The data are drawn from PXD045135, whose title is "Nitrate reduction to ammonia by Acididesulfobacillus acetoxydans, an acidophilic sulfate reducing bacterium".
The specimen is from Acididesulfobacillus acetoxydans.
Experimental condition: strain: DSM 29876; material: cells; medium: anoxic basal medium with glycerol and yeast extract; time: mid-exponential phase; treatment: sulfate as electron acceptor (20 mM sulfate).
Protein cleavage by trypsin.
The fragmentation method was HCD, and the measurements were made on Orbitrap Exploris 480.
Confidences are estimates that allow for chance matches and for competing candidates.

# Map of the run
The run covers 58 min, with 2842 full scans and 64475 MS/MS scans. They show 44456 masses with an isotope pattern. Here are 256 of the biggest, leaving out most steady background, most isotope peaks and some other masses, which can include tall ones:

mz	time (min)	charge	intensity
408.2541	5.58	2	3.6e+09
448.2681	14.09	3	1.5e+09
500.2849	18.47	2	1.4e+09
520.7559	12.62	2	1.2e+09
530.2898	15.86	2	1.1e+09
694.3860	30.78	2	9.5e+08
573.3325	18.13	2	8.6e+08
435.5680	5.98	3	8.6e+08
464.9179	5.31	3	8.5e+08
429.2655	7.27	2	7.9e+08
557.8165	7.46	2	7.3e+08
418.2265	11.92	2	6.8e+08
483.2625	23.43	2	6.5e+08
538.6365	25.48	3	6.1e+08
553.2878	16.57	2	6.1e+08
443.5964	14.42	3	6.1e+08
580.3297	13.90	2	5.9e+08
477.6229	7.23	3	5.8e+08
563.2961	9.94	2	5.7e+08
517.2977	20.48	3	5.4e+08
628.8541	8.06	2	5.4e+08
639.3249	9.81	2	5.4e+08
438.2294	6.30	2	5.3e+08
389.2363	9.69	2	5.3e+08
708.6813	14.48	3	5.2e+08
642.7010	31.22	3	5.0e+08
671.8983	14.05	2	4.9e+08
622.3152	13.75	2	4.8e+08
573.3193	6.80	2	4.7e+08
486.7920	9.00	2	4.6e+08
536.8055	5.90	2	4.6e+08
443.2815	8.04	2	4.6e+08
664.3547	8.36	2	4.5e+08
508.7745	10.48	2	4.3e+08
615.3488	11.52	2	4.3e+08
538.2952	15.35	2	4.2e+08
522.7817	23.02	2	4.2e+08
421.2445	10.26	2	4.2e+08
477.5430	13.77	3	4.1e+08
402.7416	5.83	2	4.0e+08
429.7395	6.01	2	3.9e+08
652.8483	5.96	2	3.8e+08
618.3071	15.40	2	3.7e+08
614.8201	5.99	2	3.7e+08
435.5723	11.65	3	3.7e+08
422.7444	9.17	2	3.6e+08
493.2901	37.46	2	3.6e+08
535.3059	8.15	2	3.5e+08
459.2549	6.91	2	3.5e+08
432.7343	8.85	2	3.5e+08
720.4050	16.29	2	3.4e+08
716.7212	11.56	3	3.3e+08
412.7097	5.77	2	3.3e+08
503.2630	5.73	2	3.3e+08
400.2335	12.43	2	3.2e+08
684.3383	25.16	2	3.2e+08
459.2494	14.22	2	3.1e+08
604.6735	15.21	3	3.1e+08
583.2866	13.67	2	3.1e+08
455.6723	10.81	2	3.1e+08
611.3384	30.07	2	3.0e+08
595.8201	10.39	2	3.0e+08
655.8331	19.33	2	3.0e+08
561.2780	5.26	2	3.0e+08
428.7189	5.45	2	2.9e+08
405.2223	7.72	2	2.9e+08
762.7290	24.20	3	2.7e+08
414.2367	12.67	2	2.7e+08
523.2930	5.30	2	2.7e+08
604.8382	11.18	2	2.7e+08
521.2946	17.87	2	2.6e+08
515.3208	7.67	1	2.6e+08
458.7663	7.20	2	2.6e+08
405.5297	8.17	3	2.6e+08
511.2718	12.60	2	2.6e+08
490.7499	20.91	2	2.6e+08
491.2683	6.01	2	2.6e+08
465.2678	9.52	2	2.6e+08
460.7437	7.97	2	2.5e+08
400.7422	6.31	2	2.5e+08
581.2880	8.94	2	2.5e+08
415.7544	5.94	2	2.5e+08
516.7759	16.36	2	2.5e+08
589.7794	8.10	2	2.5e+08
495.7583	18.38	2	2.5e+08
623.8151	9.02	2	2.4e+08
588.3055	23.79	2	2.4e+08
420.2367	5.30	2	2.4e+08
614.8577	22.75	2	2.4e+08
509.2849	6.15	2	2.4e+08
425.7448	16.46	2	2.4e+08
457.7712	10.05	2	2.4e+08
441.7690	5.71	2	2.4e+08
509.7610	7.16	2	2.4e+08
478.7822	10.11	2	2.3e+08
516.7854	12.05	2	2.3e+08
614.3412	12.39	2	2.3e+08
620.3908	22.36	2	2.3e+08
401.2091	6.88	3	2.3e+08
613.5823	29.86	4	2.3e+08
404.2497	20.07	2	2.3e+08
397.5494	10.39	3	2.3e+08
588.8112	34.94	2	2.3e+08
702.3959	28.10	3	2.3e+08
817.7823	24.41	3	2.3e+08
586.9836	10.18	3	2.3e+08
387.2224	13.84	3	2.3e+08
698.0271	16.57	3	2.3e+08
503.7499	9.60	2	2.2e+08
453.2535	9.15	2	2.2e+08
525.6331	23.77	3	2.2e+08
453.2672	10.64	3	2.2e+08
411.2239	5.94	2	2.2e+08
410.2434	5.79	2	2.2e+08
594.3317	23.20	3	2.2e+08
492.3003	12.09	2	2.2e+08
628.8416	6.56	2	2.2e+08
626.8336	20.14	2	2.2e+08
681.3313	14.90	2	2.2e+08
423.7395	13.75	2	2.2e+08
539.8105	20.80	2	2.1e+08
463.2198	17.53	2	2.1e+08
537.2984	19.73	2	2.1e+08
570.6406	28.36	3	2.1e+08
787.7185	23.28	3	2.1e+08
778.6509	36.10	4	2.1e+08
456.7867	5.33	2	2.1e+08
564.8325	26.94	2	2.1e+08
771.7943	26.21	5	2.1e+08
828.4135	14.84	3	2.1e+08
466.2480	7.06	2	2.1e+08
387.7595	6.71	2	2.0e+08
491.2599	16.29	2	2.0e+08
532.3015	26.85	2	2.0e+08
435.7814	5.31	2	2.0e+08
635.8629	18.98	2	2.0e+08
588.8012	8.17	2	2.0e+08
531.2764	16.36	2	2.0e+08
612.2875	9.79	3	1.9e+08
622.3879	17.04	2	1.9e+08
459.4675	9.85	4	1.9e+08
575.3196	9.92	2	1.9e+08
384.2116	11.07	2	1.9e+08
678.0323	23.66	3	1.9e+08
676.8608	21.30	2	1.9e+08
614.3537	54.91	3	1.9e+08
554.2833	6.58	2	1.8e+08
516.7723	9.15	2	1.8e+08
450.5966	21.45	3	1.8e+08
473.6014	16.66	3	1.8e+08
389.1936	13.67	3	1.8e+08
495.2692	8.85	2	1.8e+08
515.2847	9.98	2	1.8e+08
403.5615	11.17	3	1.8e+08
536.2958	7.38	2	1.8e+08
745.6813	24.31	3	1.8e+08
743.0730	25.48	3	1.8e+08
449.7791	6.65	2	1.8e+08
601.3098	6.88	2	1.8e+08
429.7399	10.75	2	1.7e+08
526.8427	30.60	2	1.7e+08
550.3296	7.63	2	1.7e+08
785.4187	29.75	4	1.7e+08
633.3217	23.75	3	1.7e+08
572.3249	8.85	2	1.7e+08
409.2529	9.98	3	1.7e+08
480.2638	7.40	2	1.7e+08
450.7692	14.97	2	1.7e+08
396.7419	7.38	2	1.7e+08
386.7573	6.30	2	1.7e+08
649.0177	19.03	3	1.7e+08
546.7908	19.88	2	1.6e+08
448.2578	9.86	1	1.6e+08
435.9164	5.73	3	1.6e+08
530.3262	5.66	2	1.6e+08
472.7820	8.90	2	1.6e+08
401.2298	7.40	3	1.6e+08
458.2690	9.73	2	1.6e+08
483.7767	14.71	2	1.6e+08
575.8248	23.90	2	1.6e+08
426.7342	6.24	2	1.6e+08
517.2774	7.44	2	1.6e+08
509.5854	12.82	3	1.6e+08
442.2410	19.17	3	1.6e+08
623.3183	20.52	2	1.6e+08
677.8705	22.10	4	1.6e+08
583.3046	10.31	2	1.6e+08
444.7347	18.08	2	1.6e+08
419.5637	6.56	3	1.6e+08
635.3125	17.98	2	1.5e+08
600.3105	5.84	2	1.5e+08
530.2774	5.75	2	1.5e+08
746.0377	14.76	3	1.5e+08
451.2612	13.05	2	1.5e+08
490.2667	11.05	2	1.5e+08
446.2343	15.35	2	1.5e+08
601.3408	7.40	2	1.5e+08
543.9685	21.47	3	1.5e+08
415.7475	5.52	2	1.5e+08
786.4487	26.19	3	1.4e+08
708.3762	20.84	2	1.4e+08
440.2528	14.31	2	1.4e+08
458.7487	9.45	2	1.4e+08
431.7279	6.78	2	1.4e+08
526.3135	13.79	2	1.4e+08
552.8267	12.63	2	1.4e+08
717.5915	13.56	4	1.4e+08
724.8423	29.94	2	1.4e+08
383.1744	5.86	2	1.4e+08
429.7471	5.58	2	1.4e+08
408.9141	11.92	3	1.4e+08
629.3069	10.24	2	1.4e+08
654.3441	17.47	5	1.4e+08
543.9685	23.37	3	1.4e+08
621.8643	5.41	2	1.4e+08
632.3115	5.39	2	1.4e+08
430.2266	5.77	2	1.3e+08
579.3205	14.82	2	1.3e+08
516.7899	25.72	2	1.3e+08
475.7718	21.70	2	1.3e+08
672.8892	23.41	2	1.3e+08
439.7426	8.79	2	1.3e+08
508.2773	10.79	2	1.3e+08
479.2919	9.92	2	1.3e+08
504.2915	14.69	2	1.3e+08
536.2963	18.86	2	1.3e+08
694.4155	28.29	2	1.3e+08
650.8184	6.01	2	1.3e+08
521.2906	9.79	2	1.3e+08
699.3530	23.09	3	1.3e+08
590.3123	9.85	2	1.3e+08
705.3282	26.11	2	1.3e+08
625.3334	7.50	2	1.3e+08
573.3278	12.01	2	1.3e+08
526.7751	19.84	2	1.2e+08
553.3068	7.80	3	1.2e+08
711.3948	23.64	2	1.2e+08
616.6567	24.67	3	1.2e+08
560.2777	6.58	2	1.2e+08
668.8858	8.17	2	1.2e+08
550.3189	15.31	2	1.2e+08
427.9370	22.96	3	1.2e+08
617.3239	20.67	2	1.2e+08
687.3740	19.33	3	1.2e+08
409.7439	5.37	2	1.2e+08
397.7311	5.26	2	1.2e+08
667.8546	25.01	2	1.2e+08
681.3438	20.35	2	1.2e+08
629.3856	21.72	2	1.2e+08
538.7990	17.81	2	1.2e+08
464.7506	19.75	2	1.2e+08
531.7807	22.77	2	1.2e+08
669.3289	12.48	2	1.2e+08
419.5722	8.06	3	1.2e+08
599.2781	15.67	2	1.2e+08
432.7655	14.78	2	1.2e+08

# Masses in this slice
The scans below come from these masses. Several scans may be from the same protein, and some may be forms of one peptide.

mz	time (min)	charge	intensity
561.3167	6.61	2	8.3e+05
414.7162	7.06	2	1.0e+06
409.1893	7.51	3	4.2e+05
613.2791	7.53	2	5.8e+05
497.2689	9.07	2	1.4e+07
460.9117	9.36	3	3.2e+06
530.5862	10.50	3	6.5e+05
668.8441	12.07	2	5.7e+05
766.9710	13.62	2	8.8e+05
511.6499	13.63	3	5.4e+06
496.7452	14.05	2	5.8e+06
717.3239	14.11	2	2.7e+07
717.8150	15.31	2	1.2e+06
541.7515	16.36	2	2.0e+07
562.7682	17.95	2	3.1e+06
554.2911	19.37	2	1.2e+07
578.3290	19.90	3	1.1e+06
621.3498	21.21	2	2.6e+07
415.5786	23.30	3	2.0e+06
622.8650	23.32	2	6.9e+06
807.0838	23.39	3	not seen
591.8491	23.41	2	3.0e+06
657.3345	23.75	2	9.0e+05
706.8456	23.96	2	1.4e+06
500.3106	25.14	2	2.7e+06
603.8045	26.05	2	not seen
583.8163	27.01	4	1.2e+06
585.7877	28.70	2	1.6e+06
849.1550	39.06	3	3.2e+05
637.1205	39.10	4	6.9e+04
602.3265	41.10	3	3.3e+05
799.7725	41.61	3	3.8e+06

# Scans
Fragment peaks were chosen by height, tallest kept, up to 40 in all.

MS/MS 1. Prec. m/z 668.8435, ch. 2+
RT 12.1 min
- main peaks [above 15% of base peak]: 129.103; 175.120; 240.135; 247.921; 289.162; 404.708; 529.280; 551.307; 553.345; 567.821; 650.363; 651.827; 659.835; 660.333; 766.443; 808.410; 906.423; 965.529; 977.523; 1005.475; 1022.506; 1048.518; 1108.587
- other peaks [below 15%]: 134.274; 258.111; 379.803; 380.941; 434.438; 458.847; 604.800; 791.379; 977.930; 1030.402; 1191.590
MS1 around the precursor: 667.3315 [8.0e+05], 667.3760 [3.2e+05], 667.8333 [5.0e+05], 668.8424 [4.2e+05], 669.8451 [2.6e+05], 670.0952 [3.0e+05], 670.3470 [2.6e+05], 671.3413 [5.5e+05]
Marked peaks: y1 175.120; y2 289.162; y6^2+ 404.708; b4 529.280; y9^2+ 604.800; parent-H2O^2+ 659.835; parent-NH3^2+ 660.333; y6-NH3 791.379; y6 808.410; y8-NH3 1005.475; y8 1022.506; b8 1048.518
Rank 1: KWVDYARENR
Match probability: 99%
Protein: LL-diaminopimelate aminotransferase (dapL, A0A8S0WVK0)

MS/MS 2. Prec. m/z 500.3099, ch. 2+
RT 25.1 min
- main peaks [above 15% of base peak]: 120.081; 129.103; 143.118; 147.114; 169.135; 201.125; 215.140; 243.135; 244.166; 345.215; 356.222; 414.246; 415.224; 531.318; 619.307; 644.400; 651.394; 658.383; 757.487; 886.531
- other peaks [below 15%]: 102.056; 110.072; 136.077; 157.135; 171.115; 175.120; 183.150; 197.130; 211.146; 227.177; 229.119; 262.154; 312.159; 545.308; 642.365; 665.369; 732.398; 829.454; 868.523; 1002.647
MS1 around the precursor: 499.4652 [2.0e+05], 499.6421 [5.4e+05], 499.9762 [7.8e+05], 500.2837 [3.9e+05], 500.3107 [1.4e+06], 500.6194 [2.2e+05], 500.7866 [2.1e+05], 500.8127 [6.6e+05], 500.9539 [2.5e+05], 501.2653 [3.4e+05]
Marked peaks: imm E 102.056; y1-H2O 129.103; y1 147.114; int LS 201.125; a2 215.140; int LL 227.177; b2 243.135; y2 244.166; y3 345.215; b3 356.222; y5 531.318; y6 644.400; y7 757.487; y8-H2O 868.523; y8 886.531
Rank 1: LELLSVTPK
Match probability: 99%
Protein: tetrahydrofolate synthase (DEACI_0067, A0A8S0Y1E5)

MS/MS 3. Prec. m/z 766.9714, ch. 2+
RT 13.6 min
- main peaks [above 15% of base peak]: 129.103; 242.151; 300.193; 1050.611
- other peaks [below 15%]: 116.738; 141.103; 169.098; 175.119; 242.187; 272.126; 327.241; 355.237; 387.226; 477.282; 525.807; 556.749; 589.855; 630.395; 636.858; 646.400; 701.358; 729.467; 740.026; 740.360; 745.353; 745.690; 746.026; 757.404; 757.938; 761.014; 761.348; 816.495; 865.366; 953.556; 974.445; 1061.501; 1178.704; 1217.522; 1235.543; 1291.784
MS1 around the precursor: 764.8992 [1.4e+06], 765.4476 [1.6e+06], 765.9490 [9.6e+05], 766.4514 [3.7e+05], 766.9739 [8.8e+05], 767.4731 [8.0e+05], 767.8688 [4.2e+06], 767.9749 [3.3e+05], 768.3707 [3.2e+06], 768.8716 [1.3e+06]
Marked peaks: y1 175.119; b3 242.151; int IK 242.187; a4 327.241; b4 355.237; y9^2+ 477.282; y10^2+ 525.807; y11^2+ 589.855; y6 630.395; y12^2+ 646.400; y7 729.467; y8 816.495; y9 953.556; y10 1050.611; y11 1178.704; y12 1291.784
Rank 1: AGIIKPHSVVITAAR
Match probability: 99%
Protein: tetrahydrofolate synthase (DEACI_0067, A0A8S0Y1E5)
Further peaks fit a co-eluting peptide: GDVVKSDSGESSSPAL [z=2] - b3 272.126; y3 300.193; y4 387.226; b10 974.445; b13 1235.543

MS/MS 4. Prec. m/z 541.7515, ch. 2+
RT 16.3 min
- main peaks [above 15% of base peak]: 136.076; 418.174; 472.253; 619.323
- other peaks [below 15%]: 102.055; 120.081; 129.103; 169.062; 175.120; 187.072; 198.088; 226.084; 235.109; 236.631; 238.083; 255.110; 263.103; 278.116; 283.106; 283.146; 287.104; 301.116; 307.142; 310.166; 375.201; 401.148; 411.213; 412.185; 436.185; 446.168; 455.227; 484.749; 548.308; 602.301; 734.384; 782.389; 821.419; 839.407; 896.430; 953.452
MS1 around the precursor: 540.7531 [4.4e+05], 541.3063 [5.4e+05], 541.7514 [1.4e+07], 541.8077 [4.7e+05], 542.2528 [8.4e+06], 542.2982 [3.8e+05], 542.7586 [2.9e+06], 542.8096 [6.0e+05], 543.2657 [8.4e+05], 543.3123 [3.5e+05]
Marked peaks: a1 102.055; imm F 120.081; imm Y 136.076; b2-H2O 169.062; y1 175.120; b2 187.072; b3-H2O 226.084; int GGY 278.116; b4-H2O 283.106; b4 301.116; y5^2+ 310.166; y3 375.201; b5-H2O 446.168; y4-NH3 455.227; y4 472.253; y5-NH3 602.301; y5 619.323; y6 782.389; y7 839.407; y8 896.430; y9 953.452
Rank 1: EGGGYFPAER
Match probability: 99%
Protein: CRISPR type III-associated RAMP protein Cmr6 (DEACI_0428, A0A8S0X0X0)

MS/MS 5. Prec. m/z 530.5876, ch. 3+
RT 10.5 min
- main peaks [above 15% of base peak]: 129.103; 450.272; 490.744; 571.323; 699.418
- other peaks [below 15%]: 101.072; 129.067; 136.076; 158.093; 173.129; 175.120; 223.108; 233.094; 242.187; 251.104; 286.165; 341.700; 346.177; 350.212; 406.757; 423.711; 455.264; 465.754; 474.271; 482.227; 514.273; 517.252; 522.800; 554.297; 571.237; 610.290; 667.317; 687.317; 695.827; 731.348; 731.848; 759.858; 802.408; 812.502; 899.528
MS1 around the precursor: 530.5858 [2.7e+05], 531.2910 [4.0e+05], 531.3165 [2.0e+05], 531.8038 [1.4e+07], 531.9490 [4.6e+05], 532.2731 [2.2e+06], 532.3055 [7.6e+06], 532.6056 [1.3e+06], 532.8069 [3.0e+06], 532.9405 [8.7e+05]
Marked peaks: a2 101.072; b2 129.067; y1-NH3 158.093; y1 175.120; y9^2+ 517.252; y10^2+ 610.290; y11^2+ 667.317; y12-NH3^2+ 687.317; y12^2+ 695.827; y13^2+ 731.348; y13^2+ iso1 731.848; y14^2+ 759.858
Rank 1: AGAGNWNMNGTQGRR
Match probability: 90%
Protein: CRISPR type III-associated RAMP protein Cmr6 (DEACI_0428, A0A8S0X0X0)

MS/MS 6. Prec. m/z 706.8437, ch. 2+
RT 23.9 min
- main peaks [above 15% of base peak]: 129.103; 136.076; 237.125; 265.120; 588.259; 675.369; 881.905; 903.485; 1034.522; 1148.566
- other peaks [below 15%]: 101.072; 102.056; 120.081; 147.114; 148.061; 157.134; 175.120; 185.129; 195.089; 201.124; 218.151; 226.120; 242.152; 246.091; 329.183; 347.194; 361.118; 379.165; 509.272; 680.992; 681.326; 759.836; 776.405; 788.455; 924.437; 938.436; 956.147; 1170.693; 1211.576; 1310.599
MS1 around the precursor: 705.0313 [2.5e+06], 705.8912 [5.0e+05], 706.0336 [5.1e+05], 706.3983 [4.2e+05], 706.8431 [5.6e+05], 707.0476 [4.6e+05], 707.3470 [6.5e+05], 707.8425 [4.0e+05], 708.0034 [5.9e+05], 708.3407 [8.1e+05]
Marked peaks: imm Q 101.072; imm E 102.056; y1-H2O 129.103; imm Y 136.076; y1 147.114; y2-NH3 201.124; y2 218.151; a2 237.125; int QI 242.152; int NM 246.091; b2 265.120; y3-H2O 329.183; y3 347.194; int NMD 361.118; b3 379.165; y6 675.369; y7 788.455; y8 903.485; y9 1034.522; y10 1148.566
Rank 1: TYNMDISQIEAK
Match probability: 99%
Protein: DegT/DnrJ/EryC1/StrS aminotransferase family (DEACI_2080, A0A8S0W5I1)

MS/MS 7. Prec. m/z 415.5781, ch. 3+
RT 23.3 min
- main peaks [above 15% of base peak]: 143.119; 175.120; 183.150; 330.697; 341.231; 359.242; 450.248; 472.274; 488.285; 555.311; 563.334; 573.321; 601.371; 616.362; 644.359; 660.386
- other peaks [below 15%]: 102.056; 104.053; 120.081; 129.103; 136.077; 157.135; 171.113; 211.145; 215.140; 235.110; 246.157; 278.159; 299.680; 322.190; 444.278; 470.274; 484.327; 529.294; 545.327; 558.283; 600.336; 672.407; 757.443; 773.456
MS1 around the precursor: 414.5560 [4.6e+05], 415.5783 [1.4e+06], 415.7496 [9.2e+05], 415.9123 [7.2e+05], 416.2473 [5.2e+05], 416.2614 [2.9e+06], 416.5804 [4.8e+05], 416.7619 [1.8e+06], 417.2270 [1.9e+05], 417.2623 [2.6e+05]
Marked peaks: imm E 102.056; imm M 104.053; y1 175.120; y2 246.157; b5-H2O^2+ 278.159; b3 341.231; y3 359.242; a4 444.278; y4-H2O 470.274; b4 472.274; y4 488.285; a5 545.327; b5-H2O 555.311; b5 573.321; y5 601.371; a6 616.362; b6 644.359; y6 672.407; b7 757.443; y7 773.456
Rank 1: RALMTALEIAR
Match probability: 99%
Protein: Universal stress protein (DEACI_0687, A0A8S0W1W5)

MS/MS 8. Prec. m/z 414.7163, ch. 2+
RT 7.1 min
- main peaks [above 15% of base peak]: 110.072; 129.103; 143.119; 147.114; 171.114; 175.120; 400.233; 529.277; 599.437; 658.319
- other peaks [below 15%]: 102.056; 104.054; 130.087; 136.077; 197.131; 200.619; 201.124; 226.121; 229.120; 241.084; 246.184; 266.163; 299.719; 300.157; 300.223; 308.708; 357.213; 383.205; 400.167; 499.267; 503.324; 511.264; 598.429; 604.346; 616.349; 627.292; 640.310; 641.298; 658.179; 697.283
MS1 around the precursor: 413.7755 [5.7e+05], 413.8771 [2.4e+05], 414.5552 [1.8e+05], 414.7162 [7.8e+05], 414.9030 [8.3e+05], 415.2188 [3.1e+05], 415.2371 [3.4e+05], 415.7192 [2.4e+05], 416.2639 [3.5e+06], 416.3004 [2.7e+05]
Marked peaks: imm E 102.056; a2 143.119; b2 171.114; y1 175.120; int PQ 226.121; b3 300.157; y3-NH3 383.205; y3 400.233; y4-H2O 511.264; y4 529.277; y5-H2O 640.310; y5-NH3 641.298; y5 658.319
Rank 1: GLEEPQR
Match probability: 90%
Protein: tetrahydrofolate synthase (DEACI_0067, A0A8S0Y1E5)

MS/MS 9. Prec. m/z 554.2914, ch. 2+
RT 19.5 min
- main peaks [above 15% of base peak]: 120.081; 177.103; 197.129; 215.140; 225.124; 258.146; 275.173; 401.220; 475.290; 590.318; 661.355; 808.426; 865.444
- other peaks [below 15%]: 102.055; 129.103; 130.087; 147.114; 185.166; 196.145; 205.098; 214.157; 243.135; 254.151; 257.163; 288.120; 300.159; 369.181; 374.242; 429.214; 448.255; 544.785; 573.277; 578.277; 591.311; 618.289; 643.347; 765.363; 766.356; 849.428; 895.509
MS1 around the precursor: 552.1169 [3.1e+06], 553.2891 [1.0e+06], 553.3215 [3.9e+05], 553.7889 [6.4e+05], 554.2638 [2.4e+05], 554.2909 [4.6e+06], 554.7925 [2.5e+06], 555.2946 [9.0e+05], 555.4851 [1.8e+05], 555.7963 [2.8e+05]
Marked peaks: a1 102.055; imm F 120.081; y1-H2O 129.103; y1-NH3 130.087; y1 147.114; int GF-CO 177.103; int GF 205.098; a2 215.140; b2-H2O 225.124; b2 243.135; y2-H2O 257.163; y2-NH3 258.146; y2 275.173; int ADT 288.120; b3 300.159; y3 374.242; b4-H2O 429.214; y4 475.290; y5 590.318; y6-H2O 643.347; y6 661.355; y7 808.426; y8 865.444
Rank 1: ELGFADTVQK
Match probability: 99%
Protein: Small acid-soluble spore protein, alpha/beta-type, conserved site (DEACI_1747, A0A8S0W4Q3)

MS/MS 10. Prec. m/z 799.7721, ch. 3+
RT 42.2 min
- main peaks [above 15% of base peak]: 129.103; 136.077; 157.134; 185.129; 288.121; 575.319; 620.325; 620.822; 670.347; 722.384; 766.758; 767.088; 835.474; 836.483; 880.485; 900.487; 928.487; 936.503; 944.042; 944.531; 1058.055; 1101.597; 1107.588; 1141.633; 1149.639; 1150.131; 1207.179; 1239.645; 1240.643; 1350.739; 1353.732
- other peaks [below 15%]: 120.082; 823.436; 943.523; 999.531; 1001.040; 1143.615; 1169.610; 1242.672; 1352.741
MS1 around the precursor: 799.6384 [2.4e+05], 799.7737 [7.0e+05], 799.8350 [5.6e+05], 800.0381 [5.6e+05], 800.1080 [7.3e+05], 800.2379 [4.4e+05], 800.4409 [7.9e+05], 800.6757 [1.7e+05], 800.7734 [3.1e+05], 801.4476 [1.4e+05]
Marked peaks: imm F 120.082; imm Y 136.077; a2 157.134; b2 185.129; y5 575.319; y11^2+ 620.325; y11^2+ iso1 620.822; y6 722.384; y7 835.474; y7 iso1 836.483; b10-NH3 1141.633; y11 1239.645; y11 iso1 1240.643; y12 1352.741
Rank 1: ALVNENYLKLPGSYLFSEIAR
Match probability: 90%
Protein: LL-diaminopimelate aminotransferase (dapL, A0A8S0WVK0)

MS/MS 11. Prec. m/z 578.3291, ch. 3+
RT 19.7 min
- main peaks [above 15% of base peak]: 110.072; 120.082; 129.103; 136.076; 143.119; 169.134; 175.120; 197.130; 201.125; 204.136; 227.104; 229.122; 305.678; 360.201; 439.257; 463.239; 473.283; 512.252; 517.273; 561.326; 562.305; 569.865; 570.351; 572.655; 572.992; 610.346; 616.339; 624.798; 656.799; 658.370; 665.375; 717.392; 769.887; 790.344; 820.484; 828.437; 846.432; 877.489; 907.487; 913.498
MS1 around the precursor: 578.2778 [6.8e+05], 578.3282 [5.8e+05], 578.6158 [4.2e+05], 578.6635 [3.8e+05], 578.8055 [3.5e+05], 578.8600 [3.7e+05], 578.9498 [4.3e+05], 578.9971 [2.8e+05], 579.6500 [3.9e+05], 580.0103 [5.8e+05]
Marked peaks: imm H 110.072; imm F 120.082; y1 175.120; y6^2+ 305.678; y4 360.201; y9^2+ 439.257; y5 473.283; parent-NH3^3+ 572.655; parent-NH3^3+ iso1 572.992; y6 610.346; b6 658.370; y8 820.484; b9 913.498
Rank 1: VRFAPSPTGPLHIGGAR
Match probability: 90%
Protein: Glutamate--tRNA ligase (gltX, A0A8S0W6P9)
Further peaks fit a co-eluting peptide: KYGYYDPETVENVR [z=3] - b4 512.252; y4 517.273; y6 717.392; b6 790.344; y7 846.432

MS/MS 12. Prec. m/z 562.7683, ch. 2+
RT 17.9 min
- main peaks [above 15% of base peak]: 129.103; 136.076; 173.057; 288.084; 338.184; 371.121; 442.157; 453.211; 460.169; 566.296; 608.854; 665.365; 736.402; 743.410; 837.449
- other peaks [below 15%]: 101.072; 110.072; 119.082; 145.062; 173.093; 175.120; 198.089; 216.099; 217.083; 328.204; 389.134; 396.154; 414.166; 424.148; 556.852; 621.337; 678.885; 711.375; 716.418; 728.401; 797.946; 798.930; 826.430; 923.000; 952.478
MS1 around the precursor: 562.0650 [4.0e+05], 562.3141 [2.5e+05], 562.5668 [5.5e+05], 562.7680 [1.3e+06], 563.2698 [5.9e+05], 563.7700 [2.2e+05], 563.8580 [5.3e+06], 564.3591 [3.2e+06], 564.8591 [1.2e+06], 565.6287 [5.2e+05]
Marked peaks: imm Y 136.076; a2 145.062; b2 173.057; int TA 173.093; y1 175.120; int DT 217.083; b3 288.084; y2 338.184; b4-H2O 371.121; b4 389.134; b5-H2O 442.157; y3 453.211; b5 460.169; y4 566.296; y5 665.365; y6 736.402; y7 837.449; y8 952.478
Rank 1: DGDTAVIDYR
Match probability: 99%
Protein: Glutamate--tRNA ligase (gltX, A0A8S0W6P9)

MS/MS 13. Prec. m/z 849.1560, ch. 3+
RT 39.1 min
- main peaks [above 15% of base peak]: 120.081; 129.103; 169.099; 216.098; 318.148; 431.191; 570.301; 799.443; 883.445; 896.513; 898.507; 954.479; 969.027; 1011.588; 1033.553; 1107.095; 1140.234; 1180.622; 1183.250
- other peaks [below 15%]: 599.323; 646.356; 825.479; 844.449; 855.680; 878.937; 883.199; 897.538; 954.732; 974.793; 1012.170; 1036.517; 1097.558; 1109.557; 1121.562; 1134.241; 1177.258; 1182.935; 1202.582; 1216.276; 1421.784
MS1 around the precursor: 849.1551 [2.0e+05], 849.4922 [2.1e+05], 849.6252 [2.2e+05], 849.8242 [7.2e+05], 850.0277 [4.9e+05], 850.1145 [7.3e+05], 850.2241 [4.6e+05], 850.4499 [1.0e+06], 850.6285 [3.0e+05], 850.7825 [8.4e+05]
Marked peaks: y5 570.301; b5 599.323; y7 799.443; b7 825.479; b8 896.513; y8 898.507; y9 1011.588; b13 1421.784
Rank 1: ERVVDLLAPLADEIIVTKPNSPR
Match probability: 90%
Protein: tetrahydrofolate synthase (DEACI_0067, A0A8S0Y1E5)

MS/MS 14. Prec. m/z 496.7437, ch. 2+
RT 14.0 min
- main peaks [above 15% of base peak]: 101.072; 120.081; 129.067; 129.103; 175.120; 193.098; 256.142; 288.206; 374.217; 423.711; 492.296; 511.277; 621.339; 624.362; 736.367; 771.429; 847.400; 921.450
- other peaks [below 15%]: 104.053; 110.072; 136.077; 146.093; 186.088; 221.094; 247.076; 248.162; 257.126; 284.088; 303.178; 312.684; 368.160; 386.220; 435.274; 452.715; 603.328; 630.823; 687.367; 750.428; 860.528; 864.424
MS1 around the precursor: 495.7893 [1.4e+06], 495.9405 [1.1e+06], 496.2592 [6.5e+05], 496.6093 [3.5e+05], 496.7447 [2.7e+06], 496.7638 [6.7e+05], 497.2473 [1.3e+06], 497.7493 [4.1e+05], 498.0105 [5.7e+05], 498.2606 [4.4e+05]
Marked peaks: a2 101.072; imm F 120.081; b2 129.067; y1 175.120; int GQ 186.088; b3 257.126; y2 288.206; y7-H2O^2+ 423.711; y3 435.274; y8-NH3^2+ 452.715; y4 492.296; y5-H2O 603.328; y5 621.339; y6 736.367; y7-NH3 847.400; y7 864.424; y8 921.450
Rank 1: AGQDEGFIR
Match probability: 99%
Protein: CRISPR type III-associated RAMP protein Cmr6 (DEACI_0428, A0A8S0X0X0)
Further peaks fit a co-eluting peptide: GYFLHAGAR [z=2] - b2 221.094; y3 303.178; b3 368.160; y4 374.217; y5 511.277; y6 624.362; y7 771.429

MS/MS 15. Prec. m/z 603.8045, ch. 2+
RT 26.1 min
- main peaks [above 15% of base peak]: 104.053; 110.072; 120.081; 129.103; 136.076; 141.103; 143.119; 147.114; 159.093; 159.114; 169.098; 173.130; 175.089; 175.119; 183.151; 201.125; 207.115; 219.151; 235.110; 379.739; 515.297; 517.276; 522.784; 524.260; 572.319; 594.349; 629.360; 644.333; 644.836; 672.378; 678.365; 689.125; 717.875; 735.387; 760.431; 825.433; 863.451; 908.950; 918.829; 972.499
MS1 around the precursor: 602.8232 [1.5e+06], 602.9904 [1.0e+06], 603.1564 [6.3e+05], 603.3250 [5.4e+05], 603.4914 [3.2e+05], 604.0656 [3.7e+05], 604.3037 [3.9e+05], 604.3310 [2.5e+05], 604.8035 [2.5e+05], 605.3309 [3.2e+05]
Marked peaks: imm F 120.081; y1-H2O 129.103; imm Y 136.076; y1 147.114; a2 207.115; b2 235.110; y4 515.297; y5 678.365; y6 825.433; y7 972.499
Rank 1: SFFFYPDRK
Match probability: 99%
Protein: GDP-mannose-dependent alpha-mannosyltransferase (DEACI_1121, A0A8S0W2A1)

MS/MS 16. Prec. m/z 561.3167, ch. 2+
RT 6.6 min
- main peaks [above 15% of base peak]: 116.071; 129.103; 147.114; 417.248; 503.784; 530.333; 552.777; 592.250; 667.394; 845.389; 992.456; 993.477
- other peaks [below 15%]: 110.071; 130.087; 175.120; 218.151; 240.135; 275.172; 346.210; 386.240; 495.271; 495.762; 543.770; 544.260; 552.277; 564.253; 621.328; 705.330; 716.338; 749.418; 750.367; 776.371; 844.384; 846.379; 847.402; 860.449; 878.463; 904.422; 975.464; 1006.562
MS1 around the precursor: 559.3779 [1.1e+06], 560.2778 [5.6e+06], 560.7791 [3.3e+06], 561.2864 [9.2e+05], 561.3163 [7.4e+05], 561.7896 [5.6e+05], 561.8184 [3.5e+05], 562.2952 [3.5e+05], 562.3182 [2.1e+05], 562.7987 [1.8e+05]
Marked peaks: y1 116.071; int KEK 386.240; b8-NH3^2+ 495.271; b8^2+ 503.784; b5 621.328; b6 749.418; b7-H2O 860.449; b7 878.463; b8 1006.562
Rank 1: KSYELKEKP
Match probability: 95%
Protein: Aminodeoxyfutalosine synthase (mqnE, A0A8S0WGB4)

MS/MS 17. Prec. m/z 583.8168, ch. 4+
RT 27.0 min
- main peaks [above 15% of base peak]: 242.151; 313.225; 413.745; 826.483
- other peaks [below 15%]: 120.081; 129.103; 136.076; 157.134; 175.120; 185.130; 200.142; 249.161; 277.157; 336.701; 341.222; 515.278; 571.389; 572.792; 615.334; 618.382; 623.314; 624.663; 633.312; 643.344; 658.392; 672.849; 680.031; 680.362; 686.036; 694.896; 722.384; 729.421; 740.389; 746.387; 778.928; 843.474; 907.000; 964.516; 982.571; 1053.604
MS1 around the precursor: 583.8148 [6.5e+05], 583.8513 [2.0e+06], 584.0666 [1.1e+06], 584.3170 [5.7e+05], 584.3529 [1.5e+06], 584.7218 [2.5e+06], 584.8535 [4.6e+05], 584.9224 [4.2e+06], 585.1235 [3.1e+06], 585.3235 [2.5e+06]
Marked peaks: imm Y 136.076; y1 175.120; a2 249.161; b2 277.157; int AKL 313.225; y5^2+ 336.701; y8^2+ 515.278; y9^2+ 572.792; y10^2+ 623.314; y17^3+ 643.344; y11^2+ 672.849; y18^3+ 686.036; y12^2+ 722.384; y19^3+ 740.389; y13^2+ 778.928; y16^2+ 907.000; y17^2+ 964.516
Rank 1: LYQDGAKLVVTDIEDNNLRR
Match probability: 99%
Protein: Glutamate/leucine/phenylalanine/valine dehydrogenase signature (DEACI_0616, A0A8S0X3C6)
Further peaks fit a co-eluting peptide: LAGVPAELLQR [z=2] - b2 185.130; b3 242.151; b4 341.222; y5 658.392; y7 826.483; y9 982.571; y10 1053.604

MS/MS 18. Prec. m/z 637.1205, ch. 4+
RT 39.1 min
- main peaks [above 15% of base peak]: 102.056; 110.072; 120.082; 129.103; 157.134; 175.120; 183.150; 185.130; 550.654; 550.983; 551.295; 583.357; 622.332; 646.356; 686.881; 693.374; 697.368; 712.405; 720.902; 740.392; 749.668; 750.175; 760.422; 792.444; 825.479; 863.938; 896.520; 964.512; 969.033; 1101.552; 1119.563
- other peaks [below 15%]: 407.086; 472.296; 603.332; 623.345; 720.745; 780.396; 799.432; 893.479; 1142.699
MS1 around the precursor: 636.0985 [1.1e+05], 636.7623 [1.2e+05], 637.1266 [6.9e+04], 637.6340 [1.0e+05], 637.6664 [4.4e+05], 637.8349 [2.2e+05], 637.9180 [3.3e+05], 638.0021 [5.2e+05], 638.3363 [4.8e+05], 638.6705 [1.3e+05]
Same neutral mass as scan 13, at another charge and at about the same time. The peaks in common include scan 13's b7, b8 and y7.
Marked peaks: a1 102.056; y1 175.120; y15^3+ 550.654; y15^3+ iso1 550.983; b6 712.405; y7 799.432; b7 825.479; b8 896.520
Rank 1: ERVVDLLAPLADEIIVTKPNSPR
Match probability: 60%
Protein: tetrahydrofolate synthase (DEACI_0067, A0A8S0Y1E5), if the peptide is right
Further peaks fit a co-eluting peptide: ALFDEKGWATVAAFQTR [z=3] - b2 185.130; y4 551.295; y5 622.332; y6 693.374; y7 792.444

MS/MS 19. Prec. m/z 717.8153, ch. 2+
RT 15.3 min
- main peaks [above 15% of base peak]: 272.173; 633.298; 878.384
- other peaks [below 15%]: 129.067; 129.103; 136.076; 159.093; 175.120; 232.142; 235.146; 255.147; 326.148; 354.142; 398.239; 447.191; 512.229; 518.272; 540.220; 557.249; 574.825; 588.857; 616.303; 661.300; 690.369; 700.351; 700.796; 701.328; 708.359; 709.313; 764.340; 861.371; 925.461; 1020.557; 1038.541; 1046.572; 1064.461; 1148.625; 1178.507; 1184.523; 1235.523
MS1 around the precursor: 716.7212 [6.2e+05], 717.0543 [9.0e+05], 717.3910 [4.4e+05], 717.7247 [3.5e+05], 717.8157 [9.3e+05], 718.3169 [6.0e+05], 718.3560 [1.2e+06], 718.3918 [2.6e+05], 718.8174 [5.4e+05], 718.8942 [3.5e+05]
Marked peaks: b2 129.067; imm W 159.093; y1 175.120; y2 232.142; b5-NH3 354.142; y5 518.272; b6-NH3 540.220; b6 557.249; y6 633.298; y7 764.340; y8 878.384; y9 1064.461; y10 1178.507; y11 1235.523
Rank 1: AGAGNWNMN(+0.98)GTQGR
Match probability: 99%
Protein: CRISPR type III-associated RAMP protein Cmr6 (DEACI_0428, A0A8S0X0X0)

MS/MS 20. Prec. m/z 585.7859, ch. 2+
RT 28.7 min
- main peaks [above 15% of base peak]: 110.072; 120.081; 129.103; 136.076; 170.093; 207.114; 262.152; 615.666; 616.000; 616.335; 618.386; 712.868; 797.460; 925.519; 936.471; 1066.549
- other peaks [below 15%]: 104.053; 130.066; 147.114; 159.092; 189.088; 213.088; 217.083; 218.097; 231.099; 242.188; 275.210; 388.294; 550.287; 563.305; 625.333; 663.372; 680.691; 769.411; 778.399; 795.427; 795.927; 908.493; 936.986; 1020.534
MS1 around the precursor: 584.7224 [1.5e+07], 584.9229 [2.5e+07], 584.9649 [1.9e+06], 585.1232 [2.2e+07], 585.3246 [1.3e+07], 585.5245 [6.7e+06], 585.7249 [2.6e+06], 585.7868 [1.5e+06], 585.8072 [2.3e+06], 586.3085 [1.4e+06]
Marked peaks: imm M 104.053; imm Y 136.076; a2 207.114; y4 550.287; y5 663.372; y6 778.399; y8 936.471
Rank 1: AYGTDILMMR
Match probability: 90%
Protein: Precorrin-6A reductase (DEACI_1646, A0A8S0VWL2)

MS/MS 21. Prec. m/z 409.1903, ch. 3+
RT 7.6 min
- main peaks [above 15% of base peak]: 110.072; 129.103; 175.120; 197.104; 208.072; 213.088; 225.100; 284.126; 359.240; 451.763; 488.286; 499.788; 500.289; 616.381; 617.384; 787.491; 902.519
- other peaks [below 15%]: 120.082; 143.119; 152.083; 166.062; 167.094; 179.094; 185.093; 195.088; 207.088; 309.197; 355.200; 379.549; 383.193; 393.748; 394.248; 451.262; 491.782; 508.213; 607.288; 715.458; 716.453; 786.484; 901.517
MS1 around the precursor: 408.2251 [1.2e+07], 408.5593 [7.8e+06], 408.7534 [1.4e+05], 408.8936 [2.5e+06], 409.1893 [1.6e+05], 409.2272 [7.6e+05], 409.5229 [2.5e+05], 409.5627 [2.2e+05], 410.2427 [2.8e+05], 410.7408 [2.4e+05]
Marked peaks: imm F 120.082; y1 175.120
Rank 1: SDREFDETAR
Match probability: 60%
Protein: TIGR02678 family protein (DEACI_0470, A0A8S0W809), if the peptide is right
Further peaks fit a co-eluting peptide: SHPDAVKEALR [z=3] - b2 225.100; y3 359.240; y4 488.286; b5 508.213; y5 616.381; y7 786.484

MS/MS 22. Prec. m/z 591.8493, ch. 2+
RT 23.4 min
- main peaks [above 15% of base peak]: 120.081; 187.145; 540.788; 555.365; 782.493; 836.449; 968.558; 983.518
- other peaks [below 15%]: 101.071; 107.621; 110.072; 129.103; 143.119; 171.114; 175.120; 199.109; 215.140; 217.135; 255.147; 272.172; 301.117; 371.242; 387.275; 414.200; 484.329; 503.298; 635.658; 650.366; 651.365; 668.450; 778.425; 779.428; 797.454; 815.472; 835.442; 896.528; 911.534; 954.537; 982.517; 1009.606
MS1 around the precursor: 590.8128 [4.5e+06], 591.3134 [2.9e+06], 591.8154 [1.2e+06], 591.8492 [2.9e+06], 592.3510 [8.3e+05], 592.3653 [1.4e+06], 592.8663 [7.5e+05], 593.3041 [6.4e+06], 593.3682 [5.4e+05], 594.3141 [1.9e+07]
Marked peaks: int IG-CO 143.119; int IG 171.114; y1 175.120; a2 187.145; b2 215.140; y2-NH3 255.147; y2 272.172; int GEN 301.117; y3 371.242; int IGEN 414.200; y4 484.329; y5 555.365; y6 668.450; y7 782.493; b9 911.534; y9 968.558
Rank 1: TIGENIAIVPR
Match probability: 99%
Protein: Quaternary amine transport ATP-binding protein (DEACI_1146, A0A8S0VW89)
Further peaks fit a co-eluting peptide: TPFGQFQTVR [z=2] - b2 199.109; y4 503.298; y5 650.366; y6 778.425; y7 835.442; y8 982.517

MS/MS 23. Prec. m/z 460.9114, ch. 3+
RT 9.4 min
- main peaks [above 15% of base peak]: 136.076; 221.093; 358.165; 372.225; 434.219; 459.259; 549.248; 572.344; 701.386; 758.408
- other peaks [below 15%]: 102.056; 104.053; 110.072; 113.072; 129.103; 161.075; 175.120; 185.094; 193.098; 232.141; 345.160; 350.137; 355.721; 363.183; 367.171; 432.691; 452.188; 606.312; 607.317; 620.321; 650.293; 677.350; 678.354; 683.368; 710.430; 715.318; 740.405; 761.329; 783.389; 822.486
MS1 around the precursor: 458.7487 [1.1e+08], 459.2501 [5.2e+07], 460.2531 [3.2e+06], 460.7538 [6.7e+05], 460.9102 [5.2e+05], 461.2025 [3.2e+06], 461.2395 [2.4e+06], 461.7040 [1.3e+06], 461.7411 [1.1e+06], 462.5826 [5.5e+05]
Marked peaks: y1-H2O 129.103; imm Y 136.076; y6 822.486
Rank 1: DGDTAVIDYRKK
Match probability: 60%
Protein: Glutamate--tRNA ligase (gltX, A0A8S0W6P9), if the peptide is right
Further peaks fit a co-eluting peptide: YGELSPGAK [z=2] - b2 221.093; b3 350.137; y4 372.225; y5 459.259; y6 572.344; y7 701.386; y8 758.408

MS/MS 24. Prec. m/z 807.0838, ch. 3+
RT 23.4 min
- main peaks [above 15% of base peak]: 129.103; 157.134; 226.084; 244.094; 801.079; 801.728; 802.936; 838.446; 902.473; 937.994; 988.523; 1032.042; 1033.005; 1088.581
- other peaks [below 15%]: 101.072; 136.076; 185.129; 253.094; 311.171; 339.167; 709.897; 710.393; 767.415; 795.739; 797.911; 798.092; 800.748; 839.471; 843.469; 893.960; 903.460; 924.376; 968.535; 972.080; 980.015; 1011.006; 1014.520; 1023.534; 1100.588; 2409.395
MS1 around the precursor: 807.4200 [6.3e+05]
Marked peaks: imm Q 101.072; b2-H2O 226.084; b2 244.094; b3-H2O 339.167; y12^2+ 709.897; y12^2+ iso1 710.393; y13^2+ 767.415; parent-H2O^3+ 801.079; y14^2+ 802.936; y15^2+ 838.446; y16-NH3^2+ 893.960; y16^2+ 902.473; y17^2+ 937.994; y18-NH3^2+ 980.015; y18^2+ 988.523; y19-NH3^2+ 1023.534; y19^2+ 1032.042; y20^2+ 1088.581
Rank 1: ENISTAQAADVMLDRKIETTGR
Match probability: 90%
Protein: Glutamate/leucine/phenylalanine/valine dehydrogenase signature (DEACI_0616, A0A8S0X3C6)

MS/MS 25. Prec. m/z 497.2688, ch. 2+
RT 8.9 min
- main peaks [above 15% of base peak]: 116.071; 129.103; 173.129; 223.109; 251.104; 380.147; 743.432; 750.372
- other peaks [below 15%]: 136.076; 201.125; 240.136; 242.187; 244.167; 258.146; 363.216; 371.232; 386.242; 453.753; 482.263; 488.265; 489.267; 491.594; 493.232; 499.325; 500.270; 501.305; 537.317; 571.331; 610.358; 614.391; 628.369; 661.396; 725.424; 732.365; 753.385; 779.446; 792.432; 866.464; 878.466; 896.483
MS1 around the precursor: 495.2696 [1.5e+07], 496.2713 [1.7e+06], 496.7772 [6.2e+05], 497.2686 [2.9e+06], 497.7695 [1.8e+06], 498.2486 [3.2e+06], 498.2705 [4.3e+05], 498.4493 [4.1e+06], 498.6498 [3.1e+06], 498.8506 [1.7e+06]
Against scan 16, this peptide measures about 128.10 Da lighter. Shared peaks include scan 16's y1. Moved by the same mass: scan 16's b5 to 493.232 (b4 here), b7 to 750.372 (b6 here), b8 to 878.466 (b7 here).
Marked peaks: y1 116.071; imm Y 136.076; a2 223.109; int KE-H2O 240.136; int LK 242.187; y2 244.167; b2 251.104; int KE 258.146; y6-H2O^2+ 363.216; int ELK 371.232; b3 380.147; int KEK 386.242; y7^2+ 453.753; parent-H2O^2+ 488.265; b4 493.232; int LKEK 499.325; int ELKE 500.270; y4 501.305; y5 614.391; y6-H2O 725.424; b6-H2O 732.365; y6 743.432; b6 750.372; b7 878.466
Rank 1: SYELKEKP
Match probability: 99%
Protein: Aminodeoxyfutalosine synthase (mqnE, A0A8S0WGB4)

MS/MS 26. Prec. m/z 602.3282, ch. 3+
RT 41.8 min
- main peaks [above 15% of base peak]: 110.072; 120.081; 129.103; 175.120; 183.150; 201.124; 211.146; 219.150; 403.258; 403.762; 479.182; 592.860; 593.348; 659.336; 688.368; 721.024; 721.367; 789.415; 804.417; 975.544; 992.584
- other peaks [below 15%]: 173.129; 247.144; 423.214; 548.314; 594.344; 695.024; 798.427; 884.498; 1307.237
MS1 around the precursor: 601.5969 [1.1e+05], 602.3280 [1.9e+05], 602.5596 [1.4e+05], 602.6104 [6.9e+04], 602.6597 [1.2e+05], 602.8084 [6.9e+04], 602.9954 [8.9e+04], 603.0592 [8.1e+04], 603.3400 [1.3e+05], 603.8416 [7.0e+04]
Marked peaks: none made
Rank 1: unassigned

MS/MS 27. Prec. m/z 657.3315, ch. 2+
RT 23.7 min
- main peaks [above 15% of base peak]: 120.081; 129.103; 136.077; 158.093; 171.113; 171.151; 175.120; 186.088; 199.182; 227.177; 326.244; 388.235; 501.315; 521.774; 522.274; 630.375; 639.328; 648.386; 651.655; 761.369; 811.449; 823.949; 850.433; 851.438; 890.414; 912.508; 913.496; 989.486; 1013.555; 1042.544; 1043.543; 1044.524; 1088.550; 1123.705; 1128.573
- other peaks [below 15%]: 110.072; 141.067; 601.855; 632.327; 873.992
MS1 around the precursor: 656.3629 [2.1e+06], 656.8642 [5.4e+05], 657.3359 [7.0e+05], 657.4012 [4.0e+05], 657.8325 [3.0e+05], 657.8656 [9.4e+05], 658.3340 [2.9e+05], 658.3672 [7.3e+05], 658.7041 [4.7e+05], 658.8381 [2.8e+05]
Marked peaks: imm F 120.081; imm Y 136.077; a2 158.093; y1 175.120; b2 186.088; y3 388.235; y4 501.315; y5 648.386; y6 811.449; y7 912.508; y8 1013.555; y9 1128.573
Rank 1: NADTTYFIVNR
Match probability: 99%
Protein: Aminodeoxyfutalosine synthase (mqnE, A0A8S0WGB4)
Further peaks fit a co-eluting peptide: LLVVEEEDGLAK [z=2] - b2 227.177; b3 326.244; y6 632.327; y7 761.369; y8 890.414; y9 989.486; y10 1088.550

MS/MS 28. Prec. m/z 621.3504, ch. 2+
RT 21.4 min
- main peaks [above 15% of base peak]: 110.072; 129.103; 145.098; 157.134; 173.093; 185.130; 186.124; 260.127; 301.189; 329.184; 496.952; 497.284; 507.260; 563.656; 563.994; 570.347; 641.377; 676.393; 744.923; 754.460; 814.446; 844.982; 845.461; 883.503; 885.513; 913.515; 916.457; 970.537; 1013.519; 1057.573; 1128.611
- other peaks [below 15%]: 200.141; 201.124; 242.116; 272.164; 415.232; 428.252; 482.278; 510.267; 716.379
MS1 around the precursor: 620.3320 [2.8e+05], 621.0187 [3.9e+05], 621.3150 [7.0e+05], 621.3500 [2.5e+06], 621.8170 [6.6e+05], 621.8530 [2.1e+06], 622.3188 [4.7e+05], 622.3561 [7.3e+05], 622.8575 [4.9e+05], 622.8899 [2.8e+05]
Marked peaks: a2 157.134; b2 185.130; b3 272.164; y4 329.184; y5 428.252; y7 641.377; y8 754.460; b8 814.446; y9 883.503; b9 913.515; y10 970.537; y11 1057.573; y12 1128.611
Rank 1: LASSELGRVPGGV
Match probability: 99%
Protein: Glutamate--tRNA ligase (gltX, A0A8S0W6P9)

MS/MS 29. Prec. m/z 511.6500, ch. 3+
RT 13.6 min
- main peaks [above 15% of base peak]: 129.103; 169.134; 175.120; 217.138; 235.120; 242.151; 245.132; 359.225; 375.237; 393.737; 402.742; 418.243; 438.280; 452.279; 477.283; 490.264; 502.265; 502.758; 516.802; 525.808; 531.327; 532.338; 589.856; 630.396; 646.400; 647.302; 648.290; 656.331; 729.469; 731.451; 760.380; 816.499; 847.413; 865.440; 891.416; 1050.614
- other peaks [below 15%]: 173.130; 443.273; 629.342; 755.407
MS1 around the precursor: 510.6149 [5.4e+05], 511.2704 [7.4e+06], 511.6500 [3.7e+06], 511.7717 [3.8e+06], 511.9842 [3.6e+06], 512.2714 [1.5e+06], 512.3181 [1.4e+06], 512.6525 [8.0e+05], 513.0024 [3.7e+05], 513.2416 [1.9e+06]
Same neutral mass as scan 3, in a different charge state and at about the same time. Recurring here: scan 3's y6, y7, y8, y9^2+, y10, y10^2+, y11^2+ and y12^2+.
Marked peaks: y1 175.120; int PH 235.120; b3 242.151; b7^2+ 359.225; b8-H2O^2+ 393.737; b8^2+ 402.742; y4 418.243; b9-H2O^2+ 443.273; b9^2+ 452.279; y9^2+ 477.283; y10-H2O^2+ 516.802; y10^2+ 525.808; y5 531.327; y11^2+ 589.856; y6 630.396; y12^2+ 646.400; y7 729.469; y14^2+ 731.451; y8 816.499; y10 1050.614
Rank 1: AGIIKPHSVVITAAR
Match probability: 99%
Protein: tetrahydrofolate synthase (DEACI_0067, A0A8S0Y1E5)

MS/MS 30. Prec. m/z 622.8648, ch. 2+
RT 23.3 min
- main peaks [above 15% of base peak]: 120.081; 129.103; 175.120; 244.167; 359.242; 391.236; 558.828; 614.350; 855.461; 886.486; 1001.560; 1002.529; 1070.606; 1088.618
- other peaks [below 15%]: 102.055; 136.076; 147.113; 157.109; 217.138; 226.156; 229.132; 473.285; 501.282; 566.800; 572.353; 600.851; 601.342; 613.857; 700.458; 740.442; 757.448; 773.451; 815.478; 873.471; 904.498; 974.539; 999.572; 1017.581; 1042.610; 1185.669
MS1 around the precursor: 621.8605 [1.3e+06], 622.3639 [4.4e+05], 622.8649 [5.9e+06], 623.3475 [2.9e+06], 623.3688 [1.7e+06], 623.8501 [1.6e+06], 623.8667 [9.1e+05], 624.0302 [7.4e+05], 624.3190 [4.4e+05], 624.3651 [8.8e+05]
Same neutral mass as scan 7, in a different charge state and at about the same time. Shared peaks include that scan's b7, y1, y3 and y7.
Marked peaks: imm E 102.055; y1-H2O 157.109; y1 175.120; y2-NH3 229.132; y3 359.242; parent-H2O^2+ 613.857; parent-NH3^2+ 614.350; b7 757.448; y7 773.451; b8 886.486; y8 904.498; b9 999.572; y9 1017.581; a10 1042.610; b10 1070.606; y10 1088.618
Rank 1: RALMTALEIAR
Match probability: 99%
Protein: Universal stress protein (DEACI_0687, A0A8S0W1W5)
Further peaks fit a co-eluting peptide: LMWDKVGIQR [z=2] - y4 473.285; y5 572.353; y7 815.478; y8 1001.560

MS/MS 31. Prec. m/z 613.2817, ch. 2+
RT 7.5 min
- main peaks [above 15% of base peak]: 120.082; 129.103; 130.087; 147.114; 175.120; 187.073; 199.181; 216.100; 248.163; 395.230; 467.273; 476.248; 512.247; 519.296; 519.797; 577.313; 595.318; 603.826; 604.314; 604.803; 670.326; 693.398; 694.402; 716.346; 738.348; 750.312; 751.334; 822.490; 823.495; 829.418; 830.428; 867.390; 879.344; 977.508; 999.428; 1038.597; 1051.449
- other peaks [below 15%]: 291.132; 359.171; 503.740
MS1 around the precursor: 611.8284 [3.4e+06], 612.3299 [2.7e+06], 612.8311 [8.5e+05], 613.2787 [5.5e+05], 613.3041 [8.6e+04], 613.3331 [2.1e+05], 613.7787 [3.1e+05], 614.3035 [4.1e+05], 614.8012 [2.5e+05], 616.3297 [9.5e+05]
Marked peaks: imm F 120.082; y1 175.120; b3 359.171; y4 476.248; y8-NH3^2+ 503.740; y8^2+ 512.247; y6 738.348; b6 750.312; y7 867.390; b9 1051.449
Rank 1: SDREFDETAR
Match probability: 99%
Protein: TIGR02678 family protein (DEACI_0470, A0A8S0W809)

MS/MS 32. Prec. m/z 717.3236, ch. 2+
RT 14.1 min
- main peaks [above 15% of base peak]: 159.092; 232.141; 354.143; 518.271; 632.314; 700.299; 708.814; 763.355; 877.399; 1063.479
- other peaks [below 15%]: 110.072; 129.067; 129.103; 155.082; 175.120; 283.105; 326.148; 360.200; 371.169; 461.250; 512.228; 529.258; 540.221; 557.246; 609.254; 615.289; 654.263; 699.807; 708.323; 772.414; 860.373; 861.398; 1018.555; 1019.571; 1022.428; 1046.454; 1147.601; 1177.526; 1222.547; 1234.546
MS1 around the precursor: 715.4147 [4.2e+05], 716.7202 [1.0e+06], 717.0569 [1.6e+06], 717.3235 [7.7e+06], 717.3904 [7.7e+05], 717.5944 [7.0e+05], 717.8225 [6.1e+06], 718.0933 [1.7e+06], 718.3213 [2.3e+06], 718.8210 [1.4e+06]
Compared with scan 19, the neutral mass is about 0.98 Da lighter. Shared peaks include scan 19's b2, b6, y1, y2 and y5. Moved by the same mass: scan 19's y6 to 632.314, y7 to 763.355, y8 to 877.399, y9 to 1063.479, y10 to 1177.526.
Marked peaks: b2 129.067; imm W 159.092; y1 175.120; y2 232.141; b5-NH3 354.143; y3 360.200; b5 371.169; y4 461.250; y5 518.271; a6 529.258; b6-NH3 540.221; b6 557.246; y6-NH3 615.289; y6 632.314; b7-NH3 654.263; parent-H2O^2+ 708.323; parent-NH3^2+ 708.814; y7 763.355; y8-NH3 860.373; y8 877.399; y9-NH3 1046.454; y9 1063.479; y10 1177.526; y11 1234.546
Rank 1: AGAGNWNMNGTQGR
Match probability: 99%
Protein: CRISPR type III-associated RAMP protein Cmr6 (DEACI_0428, A0A8S0X0X0)

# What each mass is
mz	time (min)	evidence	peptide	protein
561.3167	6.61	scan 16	KSYELKEKP	mqnE
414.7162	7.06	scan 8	GLEEPQR	tetrahydrofolate synthase (A0A8S0Y1E5)
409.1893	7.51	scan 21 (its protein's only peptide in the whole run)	SDREFDETAR (uncertain)	TIGR02678 family protein (A0A8S0W809), if the peptide is right (rests on one peptide)
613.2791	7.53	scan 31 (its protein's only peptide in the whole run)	SDREFDETAR	TIGR02678 family protein (A0A8S0W809) (rests on one peptide)
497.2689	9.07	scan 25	SYELKEKP	mqnE
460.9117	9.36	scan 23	DGDTAVIDYRKK (uncertain)	gltX, if the peptide is right
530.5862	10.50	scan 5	AGAGNWNMNGTQGRR	CRISPR type III-associated RAMP protein Cmr6 (A0A8S0X0X0)
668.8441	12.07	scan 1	KWVDYARENR	dapL
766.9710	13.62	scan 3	AGIIKPHSVVITAAR	tetrahydrofolate synthase (A0A8S0Y1E5)
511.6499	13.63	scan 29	AGIIKPHSVVITAAR	tetrahydrofolate synthase (A0A8S0Y1E5)
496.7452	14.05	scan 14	AGQDEGFIR	CRISPR type III-associated RAMP protein Cmr6 (A0A8S0X0X0)
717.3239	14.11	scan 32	AGAGNWNMNGTQGR	CRISPR type III-associated RAMP protein Cmr6 (A0A8S0X0X0)
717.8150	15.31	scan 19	AGAGNWNMN(+0.98)GTQGR	CRISPR type III-associated RAMP protein Cmr6 (A0A8S0X0X0)
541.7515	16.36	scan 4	EGGGYFPAER	CRISPR type III-associated RAMP protein Cmr6 (A0A8S0X0X0)
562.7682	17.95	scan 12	DGDTAVIDYR	gltX
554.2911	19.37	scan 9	ELGFADTVQK	Small acid-soluble spore protein, alpha/beta-type, conserved site (A0A8S0W4Q3)
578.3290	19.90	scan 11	VRFAPSPTGPLHIGGAR	gltX
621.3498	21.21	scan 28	LASSELGRVPGGV	gltX
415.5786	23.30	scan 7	RALMTALEIAR	Universal stress protein (A0A8S0W1W5)
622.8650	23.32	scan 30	RALMTALEIAR	Universal stress protein (A0A8S0W1W5)
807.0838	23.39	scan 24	ENISTAQAADVMLDRKIETTGR	Glutamate/leucine/phenylalanine/valine dehydrogenase signature (A0A8S0X3C6)
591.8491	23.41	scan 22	TIGENIAIVPR	Quaternary amine transport ATP-binding protein (A0A8S0VW89)
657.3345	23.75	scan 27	NADTTYFIVNR	mqnE
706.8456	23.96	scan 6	TYNMDISQIEAK	DegT/DnrJ/EryC1/StrS aminotransferase family (A0A8S0W5I1)
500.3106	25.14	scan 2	LELLSVTPK	tetrahydrofolate synthase (A0A8S0Y1E5)
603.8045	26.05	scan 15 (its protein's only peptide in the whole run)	SFFFYPDRK	GDP-mannose-dependent alpha-mannosyltransferase (A0A8S0W2A1) (rests on one peptide)
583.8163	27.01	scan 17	LYQDGAKLVVTDIEDNNLRR	Glutamate/leucine/phenylalanine/valine dehydrogenase signature (A0A8S0X3C6)
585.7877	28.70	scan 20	AYGTDILMMR	Precorrin-6A reductase (A0A8S0VWL2)
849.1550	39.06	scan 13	ERVVDLLAPLADEIIVTKPNSPR	tetrahydrofolate synthase (A0A8S0Y1E5)
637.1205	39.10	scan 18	ERVVDLLAPLADEIIVTKPNSPR (uncertain)	tetrahydrofolate synthase (A0A8S0Y1E5), if the peptide is right
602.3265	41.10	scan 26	not assigned	-
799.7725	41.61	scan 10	ALVNENYLKLPGSYLFSEIAR	dapL

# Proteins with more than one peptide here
- Scans 1 and 10: 2 peptides of LL-diaminopimelate aminotransferase (dapL, A0A8S0WVK0). These scans cover residues 2-22 and 200-209 of its 410 residues.
- Scans 2, 3, 8, 13 and 29: 4 peptides of tetrahydrofolate synthase (DEACI_0067, A0A8S0Y1E5). These scans cover residues 26-32, 304-318, 419-427 and 467-489 of its 574 residues. Scan 18 may belong here too.
- Scans 4, 5, 14, 19 and 32: 4 peptides of CRISPR type III-associated RAMP protein Cmr6 (DEACI_0428, A0A8S0X0X0). These scans cover residues 110-134 and 314-322 of its 445 residues.
- Scans 11, 12 and 28: 3 peptides of Glutamate--tRNA ligase (gltX, A0A8S0W6P9). These scans cover residues 5-21, 255-264 and 478-490 of its 490 residues. Scan 23 may belong here too.
- Scans 16, 25 and 27: 3 peptides of Aminodeoxyfutalosine synthase (mqnE, A0A8S0WGB4). These scans cover residues 52-62 and 365-373 of its 373 residues.
- Scans 17 and 24: 2 peptides of Glutamate/leucine/phenylalanine/valine dehydrogenase signature (DEACI_0616, A0A8S0X3C6). These scans cover residues 200-219 and 336-357 of its 364 residues.